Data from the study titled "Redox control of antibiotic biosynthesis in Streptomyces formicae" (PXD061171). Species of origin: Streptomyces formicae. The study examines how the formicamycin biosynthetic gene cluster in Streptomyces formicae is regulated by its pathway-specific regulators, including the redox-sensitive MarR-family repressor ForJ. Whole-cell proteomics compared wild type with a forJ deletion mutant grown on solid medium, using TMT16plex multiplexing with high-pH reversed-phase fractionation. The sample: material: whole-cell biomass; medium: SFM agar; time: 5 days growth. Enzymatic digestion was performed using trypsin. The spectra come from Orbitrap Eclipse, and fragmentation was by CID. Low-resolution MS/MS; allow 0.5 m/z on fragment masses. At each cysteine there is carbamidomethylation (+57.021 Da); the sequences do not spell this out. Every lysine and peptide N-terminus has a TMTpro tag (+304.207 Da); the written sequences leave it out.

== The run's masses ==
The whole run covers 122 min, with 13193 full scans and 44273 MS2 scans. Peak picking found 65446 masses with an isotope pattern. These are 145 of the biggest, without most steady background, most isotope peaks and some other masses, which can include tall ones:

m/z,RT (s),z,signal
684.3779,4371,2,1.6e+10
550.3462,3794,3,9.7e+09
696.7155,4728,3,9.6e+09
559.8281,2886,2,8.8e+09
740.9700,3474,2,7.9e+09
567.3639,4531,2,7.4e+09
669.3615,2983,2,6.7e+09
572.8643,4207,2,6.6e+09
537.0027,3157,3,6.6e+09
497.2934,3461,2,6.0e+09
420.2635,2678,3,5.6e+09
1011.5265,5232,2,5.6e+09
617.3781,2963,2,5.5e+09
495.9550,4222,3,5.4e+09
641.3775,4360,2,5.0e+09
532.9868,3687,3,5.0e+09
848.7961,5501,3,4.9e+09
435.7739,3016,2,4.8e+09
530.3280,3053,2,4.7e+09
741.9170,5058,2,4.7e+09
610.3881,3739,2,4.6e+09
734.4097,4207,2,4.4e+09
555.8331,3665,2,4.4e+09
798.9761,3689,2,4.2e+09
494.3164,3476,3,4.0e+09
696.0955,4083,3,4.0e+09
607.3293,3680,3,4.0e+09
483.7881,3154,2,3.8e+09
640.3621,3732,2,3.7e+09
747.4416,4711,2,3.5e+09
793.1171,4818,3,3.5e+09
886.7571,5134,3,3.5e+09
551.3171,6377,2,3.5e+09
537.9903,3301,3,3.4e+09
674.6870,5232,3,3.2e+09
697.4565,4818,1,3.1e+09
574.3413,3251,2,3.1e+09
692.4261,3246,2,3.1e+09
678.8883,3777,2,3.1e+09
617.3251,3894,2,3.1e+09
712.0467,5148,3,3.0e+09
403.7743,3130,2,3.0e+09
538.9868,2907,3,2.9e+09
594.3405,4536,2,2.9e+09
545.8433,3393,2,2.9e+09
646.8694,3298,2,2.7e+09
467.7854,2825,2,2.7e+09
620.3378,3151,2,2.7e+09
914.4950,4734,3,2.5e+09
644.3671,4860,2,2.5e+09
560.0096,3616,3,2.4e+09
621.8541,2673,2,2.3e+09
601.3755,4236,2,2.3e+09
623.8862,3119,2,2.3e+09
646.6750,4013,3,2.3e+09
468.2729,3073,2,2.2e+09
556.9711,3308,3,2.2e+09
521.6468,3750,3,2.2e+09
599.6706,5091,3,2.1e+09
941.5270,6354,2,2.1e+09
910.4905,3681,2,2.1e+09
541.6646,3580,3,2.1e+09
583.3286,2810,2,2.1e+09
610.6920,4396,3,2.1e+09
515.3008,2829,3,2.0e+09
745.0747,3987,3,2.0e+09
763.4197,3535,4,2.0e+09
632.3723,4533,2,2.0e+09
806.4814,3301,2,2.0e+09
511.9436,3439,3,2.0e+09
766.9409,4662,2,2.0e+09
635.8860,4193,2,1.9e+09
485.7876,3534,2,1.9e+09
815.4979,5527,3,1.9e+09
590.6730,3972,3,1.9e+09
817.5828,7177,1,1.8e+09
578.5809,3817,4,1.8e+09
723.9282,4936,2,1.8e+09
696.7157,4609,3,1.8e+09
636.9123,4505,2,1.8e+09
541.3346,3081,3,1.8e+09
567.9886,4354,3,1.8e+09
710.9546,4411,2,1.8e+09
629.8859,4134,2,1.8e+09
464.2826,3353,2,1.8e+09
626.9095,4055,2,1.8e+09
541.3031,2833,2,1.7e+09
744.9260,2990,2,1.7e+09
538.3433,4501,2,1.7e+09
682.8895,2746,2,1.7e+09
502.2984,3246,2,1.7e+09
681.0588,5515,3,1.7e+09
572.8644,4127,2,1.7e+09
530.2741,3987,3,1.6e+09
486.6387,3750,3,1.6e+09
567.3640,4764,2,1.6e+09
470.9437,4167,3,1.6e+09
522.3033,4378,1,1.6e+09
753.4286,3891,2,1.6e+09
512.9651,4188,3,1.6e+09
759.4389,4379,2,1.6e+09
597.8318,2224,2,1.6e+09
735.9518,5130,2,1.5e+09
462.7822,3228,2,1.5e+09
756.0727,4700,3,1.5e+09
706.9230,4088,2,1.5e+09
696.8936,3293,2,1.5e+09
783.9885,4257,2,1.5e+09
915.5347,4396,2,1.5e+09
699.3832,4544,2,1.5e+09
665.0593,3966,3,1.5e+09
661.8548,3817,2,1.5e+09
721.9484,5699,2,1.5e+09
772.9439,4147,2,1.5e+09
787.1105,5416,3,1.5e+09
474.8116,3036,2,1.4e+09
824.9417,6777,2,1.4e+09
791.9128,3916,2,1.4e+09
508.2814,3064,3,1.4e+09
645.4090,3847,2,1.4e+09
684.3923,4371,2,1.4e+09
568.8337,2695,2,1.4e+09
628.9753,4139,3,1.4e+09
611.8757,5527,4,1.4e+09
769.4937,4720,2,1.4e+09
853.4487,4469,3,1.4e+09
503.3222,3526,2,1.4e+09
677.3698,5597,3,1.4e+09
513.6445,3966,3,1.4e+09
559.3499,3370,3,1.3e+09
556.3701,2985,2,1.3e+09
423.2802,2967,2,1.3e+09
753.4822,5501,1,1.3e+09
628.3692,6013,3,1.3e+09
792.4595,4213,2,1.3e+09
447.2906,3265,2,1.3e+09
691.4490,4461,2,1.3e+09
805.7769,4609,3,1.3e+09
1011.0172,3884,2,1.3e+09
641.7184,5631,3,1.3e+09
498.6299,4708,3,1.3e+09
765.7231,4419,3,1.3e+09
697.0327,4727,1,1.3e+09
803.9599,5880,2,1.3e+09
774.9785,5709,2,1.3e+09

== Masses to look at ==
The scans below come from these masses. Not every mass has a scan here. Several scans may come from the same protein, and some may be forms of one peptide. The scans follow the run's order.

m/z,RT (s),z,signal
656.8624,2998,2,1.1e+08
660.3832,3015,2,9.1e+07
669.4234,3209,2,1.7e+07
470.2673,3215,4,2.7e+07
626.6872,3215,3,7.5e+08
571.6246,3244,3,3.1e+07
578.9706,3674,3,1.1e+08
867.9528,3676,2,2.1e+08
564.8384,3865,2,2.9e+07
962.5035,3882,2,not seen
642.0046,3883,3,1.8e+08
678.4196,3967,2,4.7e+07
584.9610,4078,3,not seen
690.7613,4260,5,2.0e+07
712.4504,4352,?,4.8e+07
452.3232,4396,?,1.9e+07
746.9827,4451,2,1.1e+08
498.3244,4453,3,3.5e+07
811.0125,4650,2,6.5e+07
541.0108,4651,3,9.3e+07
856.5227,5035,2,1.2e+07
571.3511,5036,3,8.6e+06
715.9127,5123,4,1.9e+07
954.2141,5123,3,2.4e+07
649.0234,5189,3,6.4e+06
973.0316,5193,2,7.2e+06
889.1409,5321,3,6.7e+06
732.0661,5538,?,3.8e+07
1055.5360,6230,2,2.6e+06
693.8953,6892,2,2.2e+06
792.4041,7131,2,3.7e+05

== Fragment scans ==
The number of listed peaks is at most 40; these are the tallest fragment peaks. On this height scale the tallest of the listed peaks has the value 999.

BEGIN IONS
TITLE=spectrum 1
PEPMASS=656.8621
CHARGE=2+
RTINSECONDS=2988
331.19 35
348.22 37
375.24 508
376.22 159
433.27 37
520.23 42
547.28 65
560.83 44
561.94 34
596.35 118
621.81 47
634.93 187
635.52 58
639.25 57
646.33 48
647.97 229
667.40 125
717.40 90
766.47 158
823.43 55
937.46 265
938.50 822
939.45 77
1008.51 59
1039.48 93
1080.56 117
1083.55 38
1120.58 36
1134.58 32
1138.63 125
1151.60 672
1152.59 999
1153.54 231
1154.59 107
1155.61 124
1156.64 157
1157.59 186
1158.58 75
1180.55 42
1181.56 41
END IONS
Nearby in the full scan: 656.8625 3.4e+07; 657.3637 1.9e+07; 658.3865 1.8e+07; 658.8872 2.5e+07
Possible sequences: {"AGYAVGDTVR": "99%"}
Protein: Putative ABC transporter integral membrane protein (KY5_0645, A0A291Q2B4)
Ion assignments: 348.22 = a1, 375.24 = y3, 376.22 = b1, 433.27 = b2, 547.28 = y5, 596.35 = b3, 639.25 = a4, 646.33 = y6, 647.97 = prec-H2O^2+, 667.40 = b4, 717.40 = y7, 766.47 = b5, 823.43 = b6, 937.46 = y9, 938.50 = b7, 939.45 = b7 isotope, 1039.48 = b8, 1120.58 = b9-H2O, 1138.63 = b9

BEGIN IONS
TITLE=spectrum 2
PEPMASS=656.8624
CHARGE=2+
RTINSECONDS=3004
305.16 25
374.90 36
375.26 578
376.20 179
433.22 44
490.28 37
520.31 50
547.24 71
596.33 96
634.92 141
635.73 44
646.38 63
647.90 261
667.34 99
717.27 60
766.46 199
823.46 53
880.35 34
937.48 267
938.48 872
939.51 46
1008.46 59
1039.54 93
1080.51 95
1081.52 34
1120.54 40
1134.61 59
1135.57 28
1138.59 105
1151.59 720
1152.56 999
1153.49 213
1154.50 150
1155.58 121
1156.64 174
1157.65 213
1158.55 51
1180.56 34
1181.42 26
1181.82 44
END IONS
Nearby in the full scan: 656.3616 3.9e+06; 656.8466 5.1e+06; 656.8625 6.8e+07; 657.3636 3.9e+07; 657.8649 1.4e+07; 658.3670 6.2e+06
Same precursor as scan 1 and at about the same time. Recurring here: that scan's b7, b8, b9, y3, y5, y6, y7 and y9.
Possible sequences: {"AGYAVGDTVR": "99%"}
Protein: Putative ABC transporter integral membrane protein (KY5_0645, A0A291Q2B4)
Ion assignments: 375.26 = y3, 376.20 = b1, 433.22 = b2, 490.28 = y4, 547.24 = y5, 596.33 = b3, 646.38 = y6, 647.90 = prec-H2O^2+, 667.34 = b4, 717.27 = y7, 766.46 = b5, 823.46 = b6, 880.35 = y8, 937.48 = y9, 938.48 = b7, 939.51 = b7 isotope, 1039.54 = b8, 1120.54 = b9-H2O, 1138.59 = b9

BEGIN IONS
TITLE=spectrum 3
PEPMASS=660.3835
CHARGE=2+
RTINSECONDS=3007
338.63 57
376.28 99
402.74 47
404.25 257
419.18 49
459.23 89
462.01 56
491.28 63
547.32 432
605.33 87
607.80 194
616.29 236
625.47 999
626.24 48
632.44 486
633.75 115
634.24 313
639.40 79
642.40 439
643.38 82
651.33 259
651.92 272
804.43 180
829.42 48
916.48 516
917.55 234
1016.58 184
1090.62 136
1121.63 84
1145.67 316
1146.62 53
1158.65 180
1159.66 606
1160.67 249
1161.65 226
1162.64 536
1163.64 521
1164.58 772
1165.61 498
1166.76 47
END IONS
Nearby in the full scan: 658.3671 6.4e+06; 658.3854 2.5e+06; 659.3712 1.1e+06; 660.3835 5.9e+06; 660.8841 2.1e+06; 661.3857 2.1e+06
Possible sequences: {"VSNAQLVER": "99%"}
Protein: NADPH:quinone reductase (KY5_7001, A0A291QJW8)
Ion assignments: 376.28 = a1, 404.25 = b1, 459.23 = y8^2+, 491.28 = b2, 605.33 = b3, 651.33 = prec-H2O^2+, 804.43 = b5, 829.42 = y7, 916.48 = y8, 917.55 = b6, 1016.58 = b7, 1145.67 = b8, 1146.62 = b8 isotope

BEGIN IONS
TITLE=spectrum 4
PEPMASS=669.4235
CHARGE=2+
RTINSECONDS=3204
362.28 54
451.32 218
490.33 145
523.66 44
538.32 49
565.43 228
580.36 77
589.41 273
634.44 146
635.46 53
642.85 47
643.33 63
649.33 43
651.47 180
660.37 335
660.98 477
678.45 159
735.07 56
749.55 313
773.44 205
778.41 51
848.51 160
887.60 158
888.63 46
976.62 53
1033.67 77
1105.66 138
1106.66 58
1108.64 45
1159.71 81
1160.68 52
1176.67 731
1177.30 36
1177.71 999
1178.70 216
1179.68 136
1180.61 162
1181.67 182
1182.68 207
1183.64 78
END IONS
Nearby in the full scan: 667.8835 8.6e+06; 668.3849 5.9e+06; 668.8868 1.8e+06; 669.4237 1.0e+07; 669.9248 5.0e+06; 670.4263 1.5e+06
Possible sequences: {"GQVALNK": "99%"}
Protein: Putative ABC transporter integral membrane protein (KY5_0645, A0A291Q2B4)
Ion assignments: 362.28 = b1, 451.32 = y1, 490.33 = b2, 565.43 = y2, 589.41 = b3, 643.33 = b4-NH3, 678.45 = y3, 749.55 = y4, 773.44 = b5, 848.51 = y5, 887.60 = b6, 888.63 = b6 isotope, 976.62 = y6

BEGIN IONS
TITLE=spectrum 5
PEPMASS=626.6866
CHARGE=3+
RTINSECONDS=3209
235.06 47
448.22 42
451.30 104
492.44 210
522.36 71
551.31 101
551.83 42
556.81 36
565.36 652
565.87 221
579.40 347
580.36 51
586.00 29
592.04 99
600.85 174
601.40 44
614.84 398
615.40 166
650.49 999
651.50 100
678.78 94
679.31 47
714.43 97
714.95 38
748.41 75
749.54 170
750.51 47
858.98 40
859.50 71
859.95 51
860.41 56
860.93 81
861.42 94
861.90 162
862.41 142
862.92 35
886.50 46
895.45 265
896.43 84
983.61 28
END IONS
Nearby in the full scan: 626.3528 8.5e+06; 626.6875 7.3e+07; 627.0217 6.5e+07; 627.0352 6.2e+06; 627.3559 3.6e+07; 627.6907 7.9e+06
Possible sequences: {"ASGGGNFPHVAGAK": "99%"}
Protein: 2',3'-cyclic-nucleotide 2'-phosphodiesterase (KY5_1974, A0A291Q5V7)
Ion assignments: 448.22 = b7^2+, 451.30 = y1, 492.44 = y7^2+, 522.36 = y2, 565.36 = b9^2+, 579.40 = y3, 580.36 = y3 isotope, 614.84 = b10^2+, 650.49 = y4 or b11^2+, 678.78 = b12^2+, 714.43 = b13^2+, 748.41 = b6, 749.54 = y5, 750.51 = y5 isotope, 886.50 = y6, 895.45 = b7, 896.43 = b7 isotope, 983.61 = y7

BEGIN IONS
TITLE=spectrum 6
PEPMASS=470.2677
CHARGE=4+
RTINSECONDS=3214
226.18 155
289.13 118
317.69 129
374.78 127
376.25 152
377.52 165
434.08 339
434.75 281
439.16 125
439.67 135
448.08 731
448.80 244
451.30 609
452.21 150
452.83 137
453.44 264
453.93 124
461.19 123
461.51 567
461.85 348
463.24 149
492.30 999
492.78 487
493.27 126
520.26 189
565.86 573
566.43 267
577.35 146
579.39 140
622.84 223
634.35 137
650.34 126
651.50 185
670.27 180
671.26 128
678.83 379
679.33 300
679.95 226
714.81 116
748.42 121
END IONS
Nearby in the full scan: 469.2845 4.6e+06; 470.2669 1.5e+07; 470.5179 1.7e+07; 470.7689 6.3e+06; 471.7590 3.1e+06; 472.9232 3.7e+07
Same neutral mass as scan 5, in a different charge state and at about the same time. Recurring here: that scan's b6, b7^2+, b12^2+, b13^2+, y1, y3 and y7^2+.
Possible sequences: {"ASGGGNFPHVAGAK": "99%"}
Protein: 2',3'-cyclic-nucleotide 2'-phosphodiesterase (KY5_1974, A0A291Q5V7)
Ion assignments: 226.18 = y1^2+, 376.25 = b1, 448.08 = b7^2+, 451.30 = y1, 452.21 = y1 isotope, 463.24 = b2, 492.78 = y7^2+, 520.26 = b3, 565.86 = y8^2+, 577.35 = b4, 579.39 = y3, 622.84 = y9^2+, 634.35 = b5, 650.34 = y4 or b11^2+, 651.50 = y10^2+, 678.83 = b12^2+, 714.81 = b13^2+, 748.42 = b6

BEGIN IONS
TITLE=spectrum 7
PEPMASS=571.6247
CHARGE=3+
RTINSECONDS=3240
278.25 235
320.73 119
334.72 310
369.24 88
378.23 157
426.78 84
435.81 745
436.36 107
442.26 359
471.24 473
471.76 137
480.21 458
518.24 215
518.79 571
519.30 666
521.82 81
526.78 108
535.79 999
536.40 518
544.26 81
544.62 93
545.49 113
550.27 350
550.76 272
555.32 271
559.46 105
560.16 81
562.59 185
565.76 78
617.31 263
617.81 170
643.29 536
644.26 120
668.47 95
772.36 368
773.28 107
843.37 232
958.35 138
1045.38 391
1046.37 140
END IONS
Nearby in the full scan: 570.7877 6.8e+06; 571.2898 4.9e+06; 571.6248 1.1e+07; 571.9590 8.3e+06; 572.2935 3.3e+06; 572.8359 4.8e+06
Possible sequences: {"HLLSDAEYGTM(ox)R": "99%"}
Protein: Alkyl hydroperoxide reductase AhpD (ahpD, A0A291QFF7)
Ion assignments: 278.25 = b2^2+, 334.72 = b3^2+, 378.23 = b4^2+ or y6-NH3^2+, 435.81 = b5^2+, 442.26 = b1, 471.24 = b6^2+, 480.21 = y4, 526.78 = b7-H2O^2+, 535.79 = b7^2+, 555.32 = b2, 565.76 = prec-H2O^3+, 617.31 = b8^2+, 643.29 = y5, 644.26 = y5 isotope, 668.47 = b3, 772.36 = y6, 773.28 = y6 isotope, 843.37 = y7, 958.35 = y8, 1045.38 = y9, 1046.37 = y9 isotope

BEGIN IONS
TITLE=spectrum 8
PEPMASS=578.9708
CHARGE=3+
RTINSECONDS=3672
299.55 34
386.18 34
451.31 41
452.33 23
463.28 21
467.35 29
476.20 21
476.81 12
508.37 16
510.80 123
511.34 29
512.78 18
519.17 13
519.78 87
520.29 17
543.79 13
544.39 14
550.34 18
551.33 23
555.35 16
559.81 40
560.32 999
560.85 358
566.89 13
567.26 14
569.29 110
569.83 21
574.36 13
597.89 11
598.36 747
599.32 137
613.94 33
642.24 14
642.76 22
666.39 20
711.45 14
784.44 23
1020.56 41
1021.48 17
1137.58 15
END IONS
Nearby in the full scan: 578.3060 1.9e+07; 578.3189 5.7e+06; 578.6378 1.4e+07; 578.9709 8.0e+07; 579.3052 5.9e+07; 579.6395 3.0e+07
Possible sequences: {"TAPFTESVPDPNR": "85%"}
Protein: Homogentisate 1,2-dioxygenase (hmgA, A0A291Q4I3)
Ion assignments: 386.18 = y3, 467.35 = b6-H2O^2+, 476.20 = b6^2+, 510.80 = b7-H2O^2+, 519.78 = b7^2+, 560.32 = b8-H2O^2+, 569.29 = b8^2+, 598.36 = y5, 599.32 = y5 isotope, 784.44 = y7, 1020.56 = b7-H2O, 1021.48 = b7-H2O isotope

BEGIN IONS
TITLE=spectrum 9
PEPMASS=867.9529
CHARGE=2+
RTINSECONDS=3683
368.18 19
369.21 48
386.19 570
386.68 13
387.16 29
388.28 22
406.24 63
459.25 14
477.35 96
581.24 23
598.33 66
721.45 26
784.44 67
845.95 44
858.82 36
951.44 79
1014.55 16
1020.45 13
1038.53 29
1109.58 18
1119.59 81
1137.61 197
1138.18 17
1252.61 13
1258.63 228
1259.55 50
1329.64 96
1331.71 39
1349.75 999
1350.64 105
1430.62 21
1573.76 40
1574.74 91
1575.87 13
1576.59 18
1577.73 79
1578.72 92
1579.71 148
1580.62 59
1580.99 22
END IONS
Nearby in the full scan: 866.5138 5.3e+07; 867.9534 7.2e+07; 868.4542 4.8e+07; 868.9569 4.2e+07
Same neutral mass as scan 8, in a different charge state and at about the same time. Recurring here: that scan's y3, y5 and y7.
Possible sequences: {"TAPFTESVPDPNR": "99%"}
Protein: Homogentisate 1,2-dioxygenase (hmgA, A0A291Q4I3)
Ion assignments: 368.18 = y3-H2O, 369.21 = y3-NH3, 386.19 = y3, 406.24 = b1, 459.25 = b2-H2O, 477.35 = b2, 598.33 = y5, 721.45 = b4, 784.44 = y7, 858.82 = prec-H2O^2+, 951.44 = b6, 1020.45 = b7-H2O, 1038.53 = b7, 1119.59 = b8-H2O, 1137.61 = b8, 1258.63 = y11, 1259.55 = y11 isotope, 1329.64 = y12, 1331.71 = b10-H2O, 1349.75 = b10, 1350.64 = b10 isotope

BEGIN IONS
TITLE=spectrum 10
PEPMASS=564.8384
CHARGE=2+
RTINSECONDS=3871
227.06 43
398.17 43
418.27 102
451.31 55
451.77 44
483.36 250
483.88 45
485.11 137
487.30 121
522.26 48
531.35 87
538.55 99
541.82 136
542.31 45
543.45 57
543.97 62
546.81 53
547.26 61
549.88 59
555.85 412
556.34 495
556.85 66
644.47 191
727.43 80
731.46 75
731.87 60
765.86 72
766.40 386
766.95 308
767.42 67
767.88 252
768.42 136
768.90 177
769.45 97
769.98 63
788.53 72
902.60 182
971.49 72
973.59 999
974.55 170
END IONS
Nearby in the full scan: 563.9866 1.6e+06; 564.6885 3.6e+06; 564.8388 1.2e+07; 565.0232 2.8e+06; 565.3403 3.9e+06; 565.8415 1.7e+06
Possible sequences: {"LLISGNAH": "99%"}
Protein: Adenylosuccinate synthetase (purA, A0A291QCP7)
Ion assignments: 227.06 = y2, 398.17 = y4, 418.27 = b1, 485.11 = y5, 531.35 = b2, 555.85 = prec-H2O^2+, 644.47 = b3, 731.46 = b4, 788.53 = b5, 902.60 = b6, 973.59 = b7, 974.55 = b7 isotope

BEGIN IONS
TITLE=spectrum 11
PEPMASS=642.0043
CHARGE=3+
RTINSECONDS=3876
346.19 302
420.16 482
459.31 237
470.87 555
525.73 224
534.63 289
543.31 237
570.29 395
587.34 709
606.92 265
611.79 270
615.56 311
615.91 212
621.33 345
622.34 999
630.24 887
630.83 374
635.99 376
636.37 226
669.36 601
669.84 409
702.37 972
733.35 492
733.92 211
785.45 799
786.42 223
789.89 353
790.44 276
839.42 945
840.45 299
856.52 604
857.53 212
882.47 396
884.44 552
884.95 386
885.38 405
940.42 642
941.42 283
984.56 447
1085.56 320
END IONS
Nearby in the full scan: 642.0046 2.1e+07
Possible sequences: {"FLGYAQTHDQIGNR": "99%"}
Protein: Malto-oligosyltrehalose trehalohydrolase (KY5_6305c, A0A291QIP3)
Ion assignments: 346.19 = y3, 420.16 = y7^2+, 459.31 = y4, 470.87 = y8^2+, 525.73 = y9-H2O^2+, 534.63 = y9^2+ or b7-H2O^2+, 543.31 = b7^2+, 570.29 = y10^2+, 587.34 = y5, 611.79 = b8^2+, 622.34 = b3, 635.99 = prec-H2O^3+, 669.36 = b9^2+, 702.37 = y6, 733.35 = b10^2+, 785.45 = b4, 786.42 = b4 isotope, 789.89 = b11^2+, 839.42 = y7, 840.45 = y7 isotope, 856.52 = b5, 857.53 = b5 isotope, 940.42 = y8, 941.42 = y8 isotope, 984.56 = b6, 1085.56 = b7

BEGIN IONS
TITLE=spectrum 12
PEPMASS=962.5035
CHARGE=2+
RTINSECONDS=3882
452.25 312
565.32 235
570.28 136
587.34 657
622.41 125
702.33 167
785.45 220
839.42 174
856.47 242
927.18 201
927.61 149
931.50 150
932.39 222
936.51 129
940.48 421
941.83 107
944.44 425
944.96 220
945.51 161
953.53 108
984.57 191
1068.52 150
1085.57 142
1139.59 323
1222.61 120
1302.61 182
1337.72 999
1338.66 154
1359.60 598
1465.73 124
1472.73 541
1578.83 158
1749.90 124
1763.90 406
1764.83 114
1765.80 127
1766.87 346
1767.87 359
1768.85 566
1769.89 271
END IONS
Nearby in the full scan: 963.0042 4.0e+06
The same neutral mass as scan 11, at another charge and at about the same time. The peaks in common include that scan's b4, b5, b6, b7, y5, y6, y7 and y8.
Possible sequences: {"FLGYAQTHDQIGNR": "99%"}
Protein: Malto-oligosyltrehalose trehalohydrolase (KY5_6305c, A0A291QIP3)
Ion assignments: 452.25 = b1, 565.32 = b2, 570.28 = y5-NH3 or y10^2+, 587.34 = y5, 622.41 = b3, 702.33 = y6, 785.45 = b4, 839.42 = y7, 856.47 = b5, 940.48 = y8, 953.53 = prec-H2O^2+, 984.57 = b6, 1068.52 = y9, 1085.57 = b7, 1139.59 = y10, 1222.61 = b8, 1302.61 = y11, 1337.72 = b9, 1338.66 = b9 isotope, 1359.60 = y12, 1465.73 = b10, 1472.73 = y13, 1578.83 = b11, 1749.90 = b13

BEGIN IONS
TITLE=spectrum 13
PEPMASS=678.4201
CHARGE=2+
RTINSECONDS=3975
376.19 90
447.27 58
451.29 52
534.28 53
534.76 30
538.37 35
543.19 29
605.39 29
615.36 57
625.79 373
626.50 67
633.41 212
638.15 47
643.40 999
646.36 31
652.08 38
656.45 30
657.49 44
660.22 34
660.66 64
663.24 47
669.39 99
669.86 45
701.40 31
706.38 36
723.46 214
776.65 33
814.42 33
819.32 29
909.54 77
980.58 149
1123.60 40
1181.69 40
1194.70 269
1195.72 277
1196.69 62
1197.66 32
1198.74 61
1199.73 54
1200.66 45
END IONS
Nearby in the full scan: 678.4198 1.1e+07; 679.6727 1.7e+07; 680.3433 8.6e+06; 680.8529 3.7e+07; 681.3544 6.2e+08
Possible sequences: {"AASVPPVAALR": "99%"}
Protein: Putative ABC transporter integral membrane protein (KY5_0645, A0A291Q2B4)
Ion assignments: 376.19 = b1, 447.27 = b2, 534.28 = b3, 605.39 = a4, 615.36 = b4-H2O, 626.50 = y6, 633.41 = b4, 669.39 = prec-H2O^2+, 706.38 = y7-NH3, 723.46 = y7, 909.54 = y9, 980.58 = y10, 1181.69 = b10

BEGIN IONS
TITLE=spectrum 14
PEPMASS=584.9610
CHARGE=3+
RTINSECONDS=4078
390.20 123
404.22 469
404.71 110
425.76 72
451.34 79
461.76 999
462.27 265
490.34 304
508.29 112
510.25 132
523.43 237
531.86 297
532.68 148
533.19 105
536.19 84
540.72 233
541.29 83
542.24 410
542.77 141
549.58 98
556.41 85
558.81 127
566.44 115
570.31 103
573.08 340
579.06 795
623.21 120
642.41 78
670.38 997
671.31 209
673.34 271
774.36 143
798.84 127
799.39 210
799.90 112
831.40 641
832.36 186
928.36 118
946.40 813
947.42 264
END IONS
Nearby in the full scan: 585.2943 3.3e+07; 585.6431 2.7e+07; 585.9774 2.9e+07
Possible sequences: {"AFFHDGTYSTFR": "99%"}
Protein: Malto-oligosyltrehalose trehalohydrolase (KY5_6305c, A0A291QIP3)
Ion assignments: 404.22 = b4^2+, 461.76 = b5^2+, 490.34 = b6^2+, 510.25 = y4, 523.43 = b2, 531.86 = b7-H2O^2+, 540.72 = b7^2+, 542.24 = y9^2+, 579.06 = prec-H2O^3+, 642.41 = a3, 670.38 = b3, 671.31 = b3 isotope, 673.34 = y5, 774.36 = y6, 831.40 = y7, 832.36 = y7 isotope, 946.40 = y8, 947.42 = y8 isotope

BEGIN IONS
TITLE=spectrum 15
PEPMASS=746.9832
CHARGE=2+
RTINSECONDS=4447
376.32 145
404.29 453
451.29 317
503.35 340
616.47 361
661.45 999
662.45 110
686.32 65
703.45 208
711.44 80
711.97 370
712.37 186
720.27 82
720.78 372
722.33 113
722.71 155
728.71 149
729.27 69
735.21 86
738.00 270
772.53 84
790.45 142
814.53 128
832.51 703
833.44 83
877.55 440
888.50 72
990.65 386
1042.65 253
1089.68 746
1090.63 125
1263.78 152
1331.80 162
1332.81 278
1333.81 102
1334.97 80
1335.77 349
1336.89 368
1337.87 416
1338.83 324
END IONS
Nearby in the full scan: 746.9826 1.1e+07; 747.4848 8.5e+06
Possible sequences: {"VVLSEPLK": "99%"}
Protein: 2',3'-cyclic-nucleotide 2'-phosphodiesterase (KY5_1974, A0A291Q5V7)
Ion assignments: 376.32 = a1, 404.29 = b1, 451.29 = y1, 503.35 = b2, 616.47 = b3, 661.45 = y3, 662.45 = y3 isotope, 686.32 = b4-NH3, 703.45 = b4, 738.00 = prec-H2O^2+, 772.53 = y4-H2O, 790.45 = y4, 814.53 = b5-H2O, 832.51 = b5, 833.44 = b5 isotope, 877.55 = y5, 990.65 = y6, 1042.65 = b7, 1089.68 = y7, 1090.63 = y7 isotope

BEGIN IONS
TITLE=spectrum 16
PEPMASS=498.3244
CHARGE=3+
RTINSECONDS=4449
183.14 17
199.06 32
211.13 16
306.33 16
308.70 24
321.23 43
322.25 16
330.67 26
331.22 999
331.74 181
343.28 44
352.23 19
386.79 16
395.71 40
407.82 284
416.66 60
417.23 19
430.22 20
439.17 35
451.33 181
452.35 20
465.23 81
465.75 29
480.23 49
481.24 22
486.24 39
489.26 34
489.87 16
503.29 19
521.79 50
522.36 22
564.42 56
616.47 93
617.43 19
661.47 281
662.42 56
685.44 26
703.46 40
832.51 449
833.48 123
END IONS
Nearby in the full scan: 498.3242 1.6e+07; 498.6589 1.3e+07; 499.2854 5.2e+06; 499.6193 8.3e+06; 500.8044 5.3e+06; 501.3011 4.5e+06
Same neutral mass as scan 15, in a different charge state and at about the same time. The peaks in common include scan 15's b3, b4, b5, y1 and y3.
Possible sequences: {"VVLSEPLK": "99%"}
Protein: 2',3'-cyclic-nucleotide 2'-phosphodiesterase (KY5_1974, A0A291Q5V7)
Ion assignments: 331.22 = y3^2+, 343.28 = b4-H2O^2+, 395.71 = y4^2+, 407.82 = b5-H2O^2+, 451.33 = y1, 452.35 = y1 isotope, 465.23 = b6^2+, 521.79 = b7^2+, 564.42 = y2, 616.47 = b3, 617.43 = b3 isotope, 661.47 = y3, 662.42 = y3 isotope, 685.44 = b4-H2O, 703.46 = b4, 832.51 = b5, 833.48 = b5 isotope

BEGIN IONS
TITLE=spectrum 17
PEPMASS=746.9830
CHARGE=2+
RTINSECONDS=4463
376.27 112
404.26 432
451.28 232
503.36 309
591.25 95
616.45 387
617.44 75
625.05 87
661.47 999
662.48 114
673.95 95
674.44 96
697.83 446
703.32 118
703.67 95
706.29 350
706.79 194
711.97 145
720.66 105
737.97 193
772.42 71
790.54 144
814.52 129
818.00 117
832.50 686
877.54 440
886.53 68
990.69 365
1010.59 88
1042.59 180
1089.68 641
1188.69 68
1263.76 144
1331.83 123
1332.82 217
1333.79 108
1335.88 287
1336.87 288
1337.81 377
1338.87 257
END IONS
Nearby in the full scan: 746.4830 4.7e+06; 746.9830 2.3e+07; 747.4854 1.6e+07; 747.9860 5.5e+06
Same neutral mass as scan 16, at another charge and at about the same time. Shared peaks include that scan's b3, b4, b5, y1 and y3.
Possible sequences: {"VVLSEPLK": "99%"}
Protein: 2',3'-cyclic-nucleotide 2'-phosphodiesterase (KY5_1974, A0A291Q5V7)
Ion assignments: 376.27 = a1, 404.26 = b1, 451.28 = y1, 503.36 = b2, 616.45 = b3, 617.44 = b3 isotope, 661.47 = y3, 662.48 = y3 isotope, 703.32 = b4, 737.97 = prec-H2O^2+, 772.42 = y4-H2O, 790.54 = y4, 814.52 = b5-H2O, 832.50 = b5, 877.54 = y5, 990.69 = y6, 1042.59 = b7, 1089.68 = y7

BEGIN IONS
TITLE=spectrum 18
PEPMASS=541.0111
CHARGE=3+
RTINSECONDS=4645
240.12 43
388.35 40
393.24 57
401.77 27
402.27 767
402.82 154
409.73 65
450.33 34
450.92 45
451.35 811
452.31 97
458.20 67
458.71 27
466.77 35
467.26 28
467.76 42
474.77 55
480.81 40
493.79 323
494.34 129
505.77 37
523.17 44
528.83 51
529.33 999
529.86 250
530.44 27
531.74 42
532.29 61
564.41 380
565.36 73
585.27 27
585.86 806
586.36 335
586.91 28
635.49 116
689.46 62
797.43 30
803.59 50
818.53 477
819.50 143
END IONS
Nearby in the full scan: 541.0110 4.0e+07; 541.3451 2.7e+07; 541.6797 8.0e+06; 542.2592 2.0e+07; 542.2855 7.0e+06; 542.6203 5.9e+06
Possible sequences: {"ISAIEPAALK": "99%"}
Protein: Putative ABC transporter integral membrane protein (KY5_0645, A0A291Q2B4)
Ion assignments: 402.27 = y5^2+, 409.73 = b5^2+, 451.35 = y1, 452.31 = y1 isotope, 466.77 = y6^2+, 493.79 = b7^2+, 529.33 = b8^2+, 564.41 = y2, 565.36 = y2 isotope, 585.86 = b9^2+, 635.49 = y3, 803.59 = y5, 818.53 = b5, 819.50 = b5 isotope

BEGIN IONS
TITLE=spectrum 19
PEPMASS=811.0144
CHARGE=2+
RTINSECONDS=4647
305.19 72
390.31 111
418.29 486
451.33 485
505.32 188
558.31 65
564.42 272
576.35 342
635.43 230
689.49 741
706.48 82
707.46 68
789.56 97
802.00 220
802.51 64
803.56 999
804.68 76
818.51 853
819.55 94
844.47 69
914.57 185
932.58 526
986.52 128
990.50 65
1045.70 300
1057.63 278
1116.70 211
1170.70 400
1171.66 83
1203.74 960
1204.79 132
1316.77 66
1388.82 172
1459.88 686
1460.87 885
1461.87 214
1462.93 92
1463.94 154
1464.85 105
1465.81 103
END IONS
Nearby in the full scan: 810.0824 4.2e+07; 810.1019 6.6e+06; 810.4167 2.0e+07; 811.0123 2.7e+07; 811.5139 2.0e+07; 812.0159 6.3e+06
Same neutral mass as scan 18, in a different charge state and at about the same time. Recurring here: that scan's b5, y1, y2, y3 and y5.
Possible sequences: {"ISAIEPAALK": "99%"}
Protein: Putative ABC transporter integral membrane protein (KY5_0645, A0A291Q2B4)
Ion assignments: 390.31 = a1, 418.29 = b1, 451.33 = y1, 505.32 = b2, 558.31 = b3-H2O, 564.42 = y2, 576.35 = b3, 635.43 = y3, 689.49 = b4, 706.48 = y4, 802.00 = prec-H2O^2+, 803.56 = y5, 804.68 = y5 isotope, 818.51 = b5, 819.55 = b5 isotope, 914.57 = y6-H2O, 932.58 = y6, 986.52 = b7, 1045.70 = y7, 1057.63 = b8, 1116.70 = y8, 1170.70 = b9, 1171.66 = b9 isotope, 1203.74 = y9, 1204.79 = y9 isotope

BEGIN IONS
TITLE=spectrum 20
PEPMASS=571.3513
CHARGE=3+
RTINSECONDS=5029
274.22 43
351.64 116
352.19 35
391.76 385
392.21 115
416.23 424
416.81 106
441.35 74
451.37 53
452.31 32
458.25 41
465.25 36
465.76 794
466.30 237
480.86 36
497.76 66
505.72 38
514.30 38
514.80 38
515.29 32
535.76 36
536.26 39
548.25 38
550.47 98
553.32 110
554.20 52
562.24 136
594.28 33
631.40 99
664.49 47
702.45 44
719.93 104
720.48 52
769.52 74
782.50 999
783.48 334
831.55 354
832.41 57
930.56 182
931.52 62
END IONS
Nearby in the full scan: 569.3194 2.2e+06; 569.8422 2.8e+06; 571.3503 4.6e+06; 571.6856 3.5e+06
Possible sequences: {"LGGVAEVPAVQLVR": "90%"}
Protein: Glutamate--cysteine ligase (KY5_1104c, A0A291Q3E0)
Ion assignments: 274.22 = y2, 351.64 = b5^2+, 391.76 = y7^2+, 416.23 = b6^2+, 441.35 = y8^2+, 465.76 = b7^2+, 631.40 = b4, 702.45 = b5, 719.93 = b12^2+, 769.52 = b13^2+, 782.50 = y7, 783.48 = y7 isotope, 831.55 = b6, 832.41 = b6 isotope, 930.56 = b7, 931.52 = b7 isotope

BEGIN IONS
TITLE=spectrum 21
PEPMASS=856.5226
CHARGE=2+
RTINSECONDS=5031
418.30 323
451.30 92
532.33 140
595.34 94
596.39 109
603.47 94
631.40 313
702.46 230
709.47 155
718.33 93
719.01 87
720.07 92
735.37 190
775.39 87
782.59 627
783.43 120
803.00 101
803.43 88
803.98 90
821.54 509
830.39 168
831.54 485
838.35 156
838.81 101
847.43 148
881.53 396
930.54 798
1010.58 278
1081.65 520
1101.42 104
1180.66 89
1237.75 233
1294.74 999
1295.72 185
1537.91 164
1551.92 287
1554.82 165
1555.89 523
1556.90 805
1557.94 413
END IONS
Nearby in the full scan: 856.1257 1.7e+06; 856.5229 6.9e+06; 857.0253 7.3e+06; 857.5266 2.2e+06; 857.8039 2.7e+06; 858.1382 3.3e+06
The same neutral mass as scan 20, in a different charge state and at about the same time. Shared peaks include scan 20's b4, b5, b6, b7 and y7.
Possible sequences: {"LGGVAEVPAVQLVR": "99%"}
Protein: Glutamate--cysteine ligase (KY5_1104c, A0A291Q3E0)
Ion assignments: 418.30 = b1, 532.33 = b3, 596.39 = y5-H2O, 603.47 = a4, 631.40 = b4, 702.46 = b5, 782.59 = y7, 783.43 = y7 isotope, 803.43 = a6, 831.54 = b6, 847.43 = prec-H2O^2+, 881.53 = y8, 930.54 = b7, 1010.58 = y9, 1081.65 = y10, 1180.66 = y11, 1237.75 = y12, 1294.74 = y13, 1295.72 = y13 isotope, 1537.91 = b13

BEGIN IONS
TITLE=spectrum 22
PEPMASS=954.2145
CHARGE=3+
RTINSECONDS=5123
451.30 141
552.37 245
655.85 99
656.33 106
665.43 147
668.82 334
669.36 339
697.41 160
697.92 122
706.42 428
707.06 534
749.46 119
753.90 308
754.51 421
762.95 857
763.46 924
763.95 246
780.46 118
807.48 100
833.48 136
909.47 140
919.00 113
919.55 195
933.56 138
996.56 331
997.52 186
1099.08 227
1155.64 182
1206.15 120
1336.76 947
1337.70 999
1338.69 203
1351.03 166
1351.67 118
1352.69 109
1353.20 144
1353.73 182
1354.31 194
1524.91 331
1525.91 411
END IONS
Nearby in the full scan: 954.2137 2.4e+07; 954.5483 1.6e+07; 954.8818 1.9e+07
Possible sequences: {"AKPIYETLPGWSEDITK": "99%"}
Protein: Adenylosuccinate synthetase (purA, A0A291QCP7)
Ion assignments: 451.30 = y1, 552.37 = y2, 655.85 = b6^2+, 665.43 = y3, 668.82 = y9^2+, 706.42 = b7^2+, 753.90 = b8-H2O^2+, 762.95 = b8^2+, 780.46 = y4, 909.47 = y5, 996.56 = y6, 997.52 = y6 isotope, 1099.08 = b14^2+, 1155.64 = b15^2+, 1206.15 = b16^2+, 1336.76 = y9, 1337.70 = y9 isotope, 1524.91 = b8

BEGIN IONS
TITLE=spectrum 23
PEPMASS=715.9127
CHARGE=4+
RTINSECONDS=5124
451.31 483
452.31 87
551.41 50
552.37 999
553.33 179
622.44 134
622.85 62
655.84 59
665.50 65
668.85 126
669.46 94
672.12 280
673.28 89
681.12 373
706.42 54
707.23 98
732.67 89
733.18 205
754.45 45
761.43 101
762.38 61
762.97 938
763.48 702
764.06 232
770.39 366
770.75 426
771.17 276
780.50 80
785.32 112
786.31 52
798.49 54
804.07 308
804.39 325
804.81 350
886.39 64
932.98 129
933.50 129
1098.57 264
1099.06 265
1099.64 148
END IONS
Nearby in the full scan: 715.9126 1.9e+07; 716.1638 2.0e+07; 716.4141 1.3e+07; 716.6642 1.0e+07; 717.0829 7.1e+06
The same neutral mass as scan 22, at another charge and at about the same time. Shared peaks include that scan's b7^2+, b8^2+, b14^2+, y1, y2, y3, y4 and y9^2+.
Possible sequences: {"AKPIYETLPGWSEDITK": "99%"}
Protein: Adenylosuccinate synthetase (purA, A0A291QCP7)
Ion assignments: 451.31 = y1, 452.31 = y1 isotope, 552.37 = y2, 553.33 = y2 isotope, 655.84 = b6^2+, 665.50 = y3, 668.85 = y9^2+, 706.42 = b7^2+, 762.97 = b8^2+, 780.50 = y4, 933.50 = b11^2+, 1099.06 = b14^2+

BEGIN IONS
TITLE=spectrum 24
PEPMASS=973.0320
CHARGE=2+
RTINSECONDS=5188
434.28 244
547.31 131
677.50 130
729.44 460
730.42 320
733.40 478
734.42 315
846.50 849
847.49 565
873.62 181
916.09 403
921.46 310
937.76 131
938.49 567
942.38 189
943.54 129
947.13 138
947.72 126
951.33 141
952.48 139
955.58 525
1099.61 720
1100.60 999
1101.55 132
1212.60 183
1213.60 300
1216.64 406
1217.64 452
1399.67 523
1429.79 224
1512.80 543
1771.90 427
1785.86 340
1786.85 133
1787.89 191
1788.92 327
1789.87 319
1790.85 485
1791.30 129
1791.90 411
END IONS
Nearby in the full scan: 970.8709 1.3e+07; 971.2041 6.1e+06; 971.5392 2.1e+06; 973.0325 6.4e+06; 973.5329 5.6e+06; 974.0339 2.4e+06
Possible sequences: {"ELGELPGTDLVGGLDR": "90%"}
Protein: NADPH:quinone reductase (KY5_7001, A0A291QJW8)
Ion assignments: 434.28 = b1, 547.31 = b2, 729.44 = y7, 733.40 = b4, 846.50 = b5, 847.49 = b5 isotope, 943.54 = b6, 1099.61 = y11, 1212.60 = y12, 1216.64 = b9

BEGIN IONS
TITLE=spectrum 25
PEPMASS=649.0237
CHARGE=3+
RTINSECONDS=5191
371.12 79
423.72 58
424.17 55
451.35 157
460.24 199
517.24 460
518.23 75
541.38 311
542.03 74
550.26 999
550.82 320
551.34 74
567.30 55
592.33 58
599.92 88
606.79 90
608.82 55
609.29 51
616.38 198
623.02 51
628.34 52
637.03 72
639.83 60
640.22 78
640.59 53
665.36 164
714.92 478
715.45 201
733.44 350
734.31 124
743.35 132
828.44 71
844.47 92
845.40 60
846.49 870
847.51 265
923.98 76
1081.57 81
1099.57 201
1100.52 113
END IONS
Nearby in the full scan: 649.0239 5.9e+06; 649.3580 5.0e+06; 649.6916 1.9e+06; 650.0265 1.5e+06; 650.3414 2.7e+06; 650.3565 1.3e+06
Same neutral mass as scan 24, at another charge and at about the same time. Shared peaks include scan 24's b4, b5 and y11.
Possible sequences: {"ELGELPGTDLVGGLDR": "90%"}
Protein: NADPH:quinone reductase (KY5_7001, A0A291QJW8)
Ion assignments: 460.24 = y4, 517.24 = y5, 518.23 = y5 isotope, 541.38 = y11-H2O^2+, 550.26 = y11^2+, 599.92 = b9-H2O^2+, 606.79 = y12^2+, 608.82 = b9^2+, 616.38 = y6, 665.36 = b10^2+, 714.92 = b11^2+, 733.44 = b4, 734.31 = b4 isotope, 743.35 = b12^2+, 844.47 = y8, 845.40 = y8 isotope, 846.49 = b5, 847.51 = b5 isotope, 1081.57 = y11-H2O, 1099.57 = y11, 1100.52 = y11 isotope

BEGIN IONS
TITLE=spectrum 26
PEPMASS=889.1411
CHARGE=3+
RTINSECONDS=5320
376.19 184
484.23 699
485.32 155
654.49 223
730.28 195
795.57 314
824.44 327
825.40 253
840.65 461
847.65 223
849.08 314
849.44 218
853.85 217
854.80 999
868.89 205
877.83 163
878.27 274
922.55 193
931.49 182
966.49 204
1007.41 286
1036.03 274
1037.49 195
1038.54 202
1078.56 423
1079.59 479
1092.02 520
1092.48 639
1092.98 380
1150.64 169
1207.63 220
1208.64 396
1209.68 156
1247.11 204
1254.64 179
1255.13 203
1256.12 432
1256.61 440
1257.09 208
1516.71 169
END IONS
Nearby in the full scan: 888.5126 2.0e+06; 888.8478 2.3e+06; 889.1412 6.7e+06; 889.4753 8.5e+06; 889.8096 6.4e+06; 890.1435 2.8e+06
Possible sequences: {"AIGYDAAALGNHEFNYGIPVLR": "99%"}
Protein: 2',3'-cyclic-nucleotide 2'-phosphodiesterase (KY5_1974, A0A291Q5V7)
Ion assignments: 376.19 = b1, 484.23 = y4, 485.32 = y4 isotope, 654.49 = y6, 730.28 = y12^2+ or b12^2+, 824.44 = b5, 931.49 = y8, 966.49 = b7, 1037.49 = b8, 1078.56 = y9, 1092.02 = b18^2+, 1150.64 = b9, 1207.63 = y10 or b10

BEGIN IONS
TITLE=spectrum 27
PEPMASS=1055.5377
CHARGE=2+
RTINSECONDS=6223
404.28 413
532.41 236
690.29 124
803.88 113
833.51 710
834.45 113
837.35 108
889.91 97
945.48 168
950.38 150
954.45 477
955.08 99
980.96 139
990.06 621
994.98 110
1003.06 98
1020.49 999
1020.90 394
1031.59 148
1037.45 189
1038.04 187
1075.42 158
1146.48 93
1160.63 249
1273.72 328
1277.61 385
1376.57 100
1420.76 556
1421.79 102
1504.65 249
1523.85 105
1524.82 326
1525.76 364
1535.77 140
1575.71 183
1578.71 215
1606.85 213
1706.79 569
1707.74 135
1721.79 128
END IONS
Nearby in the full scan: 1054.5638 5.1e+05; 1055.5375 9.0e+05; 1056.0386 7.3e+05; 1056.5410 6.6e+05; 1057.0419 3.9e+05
Possible sequences: {"VGAGPFPTELFDADGEAL": "99%"}
Protein: Adenylosuccinate synthetase (purA, A0A291QCP7)
Ion assignments: 404.28 = b1, 532.41 = b3, 690.29 = y7, 833.51 = b6, 834.45 = b6 isotope, 837.35 = y8, 950.38 = y9, 1031.59 = b8, 1160.63 = b9, 1273.72 = b10, 1277.61 = y12, 1420.76 = b11, 1421.79 = b11 isotope, 1535.77 = b12, 1578.71 = y15, 1606.85 = b13, 1706.79 = y17, 1707.74 = y17 isotope, 1721.79 = b14

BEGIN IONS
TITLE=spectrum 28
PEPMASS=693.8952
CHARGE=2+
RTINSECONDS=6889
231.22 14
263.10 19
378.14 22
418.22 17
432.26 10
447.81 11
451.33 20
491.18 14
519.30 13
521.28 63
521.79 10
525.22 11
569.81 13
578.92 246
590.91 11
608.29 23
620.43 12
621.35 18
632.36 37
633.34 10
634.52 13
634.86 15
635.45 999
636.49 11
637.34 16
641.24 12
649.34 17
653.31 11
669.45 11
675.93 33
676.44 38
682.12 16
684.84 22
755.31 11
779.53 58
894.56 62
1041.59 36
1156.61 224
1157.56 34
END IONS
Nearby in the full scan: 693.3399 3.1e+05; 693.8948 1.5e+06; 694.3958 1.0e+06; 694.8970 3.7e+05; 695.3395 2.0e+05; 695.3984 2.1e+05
Possible sequences: {"LTLFDFDLV": "99%"}
Protein: 2',3'-cyclic-nucleotide 2'-phosphodiesterase (KY5_1974, A0A291Q5V7)
Ion assignments: 578.92 = b7^2+, 608.29 = y5, 632.36 = b3, 633.34 = b3 isotope, 684.84 = prec-H2O^2+, 779.53 = b4, 894.56 = b5, 1041.59 = b6, 1156.61 = b7, 1157.56 = b7 isotope

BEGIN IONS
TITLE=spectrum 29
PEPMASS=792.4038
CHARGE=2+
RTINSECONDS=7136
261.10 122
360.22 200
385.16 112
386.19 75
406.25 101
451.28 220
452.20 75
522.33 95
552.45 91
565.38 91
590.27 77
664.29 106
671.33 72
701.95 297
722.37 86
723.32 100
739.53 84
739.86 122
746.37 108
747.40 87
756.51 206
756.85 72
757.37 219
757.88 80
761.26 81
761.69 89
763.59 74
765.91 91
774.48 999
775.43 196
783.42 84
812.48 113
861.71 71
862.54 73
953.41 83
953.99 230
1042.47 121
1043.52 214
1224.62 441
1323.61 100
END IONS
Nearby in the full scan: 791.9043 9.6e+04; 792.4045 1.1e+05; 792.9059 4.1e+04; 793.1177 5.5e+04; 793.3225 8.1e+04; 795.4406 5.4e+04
Possible sequences: no confident match

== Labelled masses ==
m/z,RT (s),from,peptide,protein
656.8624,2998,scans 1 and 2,AGYAVGDTVR,Putative ABC transporter integral membrane protein (A0A291Q2B4)
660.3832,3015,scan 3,VSNAQLVER,NADPH:quinone reductase (A0A291QJW8)
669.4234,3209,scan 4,GQVALNK,Putative ABC transporter integral membrane protein (A0A291Q2B4)
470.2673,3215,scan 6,ASGGGNFPHVAGAK,"2',3'-cyclic-nucleotide 2'-phosphodiesterase (A0A291Q5V7)"
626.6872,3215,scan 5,ASGGGNFPHVAGAK,"2',3'-cyclic-nucleotide 2'-phosphodiesterase (A0A291Q5V7)"
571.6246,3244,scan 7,HLLSDAEYGTM(ox)R,ahpD
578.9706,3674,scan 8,TAPFTESVPDPNR,hmgA
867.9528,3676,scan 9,TAPFTESVPDPNR,hmgA
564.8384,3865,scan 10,LLISGNAH,purA
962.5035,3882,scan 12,FLGYAQTHDQIGNR,Malto-oligosyltrehalose trehalohydrolase (A0A291QIP3)
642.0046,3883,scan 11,FLGYAQTHDQIGNR,Malto-oligosyltrehalose trehalohydrolase (A0A291QIP3)
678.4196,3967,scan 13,AASVPPVAALR,Putative ABC transporter integral membrane protein (A0A291Q2B4)
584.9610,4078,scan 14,AFFHDGTYSTFR,Malto-oligosyltrehalose trehalohydrolase (A0A291QIP3)
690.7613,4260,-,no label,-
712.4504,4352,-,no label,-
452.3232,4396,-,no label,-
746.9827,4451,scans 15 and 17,VVLSEPLK,"2',3'-cyclic-nucleotide 2'-phosphodiesterase (A0A291Q5V7)"
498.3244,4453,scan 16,VVLSEPLK,"2',3'-cyclic-nucleotide 2'-phosphodiesterase (A0A291Q5V7)"
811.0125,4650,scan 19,ISAIEPAALK,Putative ABC transporter integral membrane protein (A0A291Q2B4)
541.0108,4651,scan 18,ISAIEPAALK,Putative ABC transporter integral membrane protein (A0A291Q2B4)
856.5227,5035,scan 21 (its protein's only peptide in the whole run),LGGVAEVPAVQLVR,Glutamate--cysteine ligase (A0A291Q3E0) (rests on one peptide)
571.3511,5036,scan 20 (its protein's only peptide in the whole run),LGGVAEVPAVQLVR,Glutamate--cysteine ligase (A0A291Q3E0) (rests on one peptide)
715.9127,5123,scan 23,AKPIYETLPGWSEDITK,purA
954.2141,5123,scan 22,AKPIYETLPGWSEDITK,purA
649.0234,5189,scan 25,ELGELPGTDLVGGLDR,NADPH:quinone reductase (A0A291QJW8)
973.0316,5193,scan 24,ELGELPGTDLVGGLDR,NADPH:quinone reductase (A0A291QJW8)
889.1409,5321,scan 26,AIGYDAAALGNHEFNYGIPVLR,"2',3'-cyclic-nucleotide 2'-phosphodiesterase (A0A291Q5V7)"
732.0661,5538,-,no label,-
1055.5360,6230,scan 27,VGAGPFPTELFDADGEAL,purA
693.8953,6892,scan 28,LTLFDFDLV,"2',3'-cyclic-nucleotide 2'-phosphodiesterase (A0A291Q5V7)"
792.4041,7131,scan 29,no label,-

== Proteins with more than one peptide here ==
- Scans 1, 2, 4, 13, 18 and 19: 4 peptides of Putative ABC transporter integral membrane protein (KY5_0645, A0A291Q2B4). These scans cover residues 132-138, 144-153, 377-387 and 574-583 of its 837 residues.
- Scans 3, 24 and 25: 2 peptides of NADPH:quinone reductase (KY5_7001, A0A291QJW8). These scans cover residues 103-118 and 262-270 of its 298 residues.
- Scans 5, 6, 15, 16, 17, 26 and 28: 4 peptides of 2',3'-cyclic-nucleotide 2'-phosphodiesterase (KY5_1974, A0A291Q5V7). These scans cover residues 138-159, 309-316, 321-329 and 544-557 of its 600 residues.
- Scans 10, 22, 23 and 27: 3 peptides of Adenylosuccinate synthetase (purA, A0A291QCP7). These scans cover residues 96-103, 272-289 and 366-382 of its 427 residues.
- Scans 11, 12 and 14: 2 peptides of Malto-oligosyltrehalose trehalohydrolase (KY5_6305c, A0A291QIP3). These scans cover residues 342-353 and 371-384 of its 581 residues.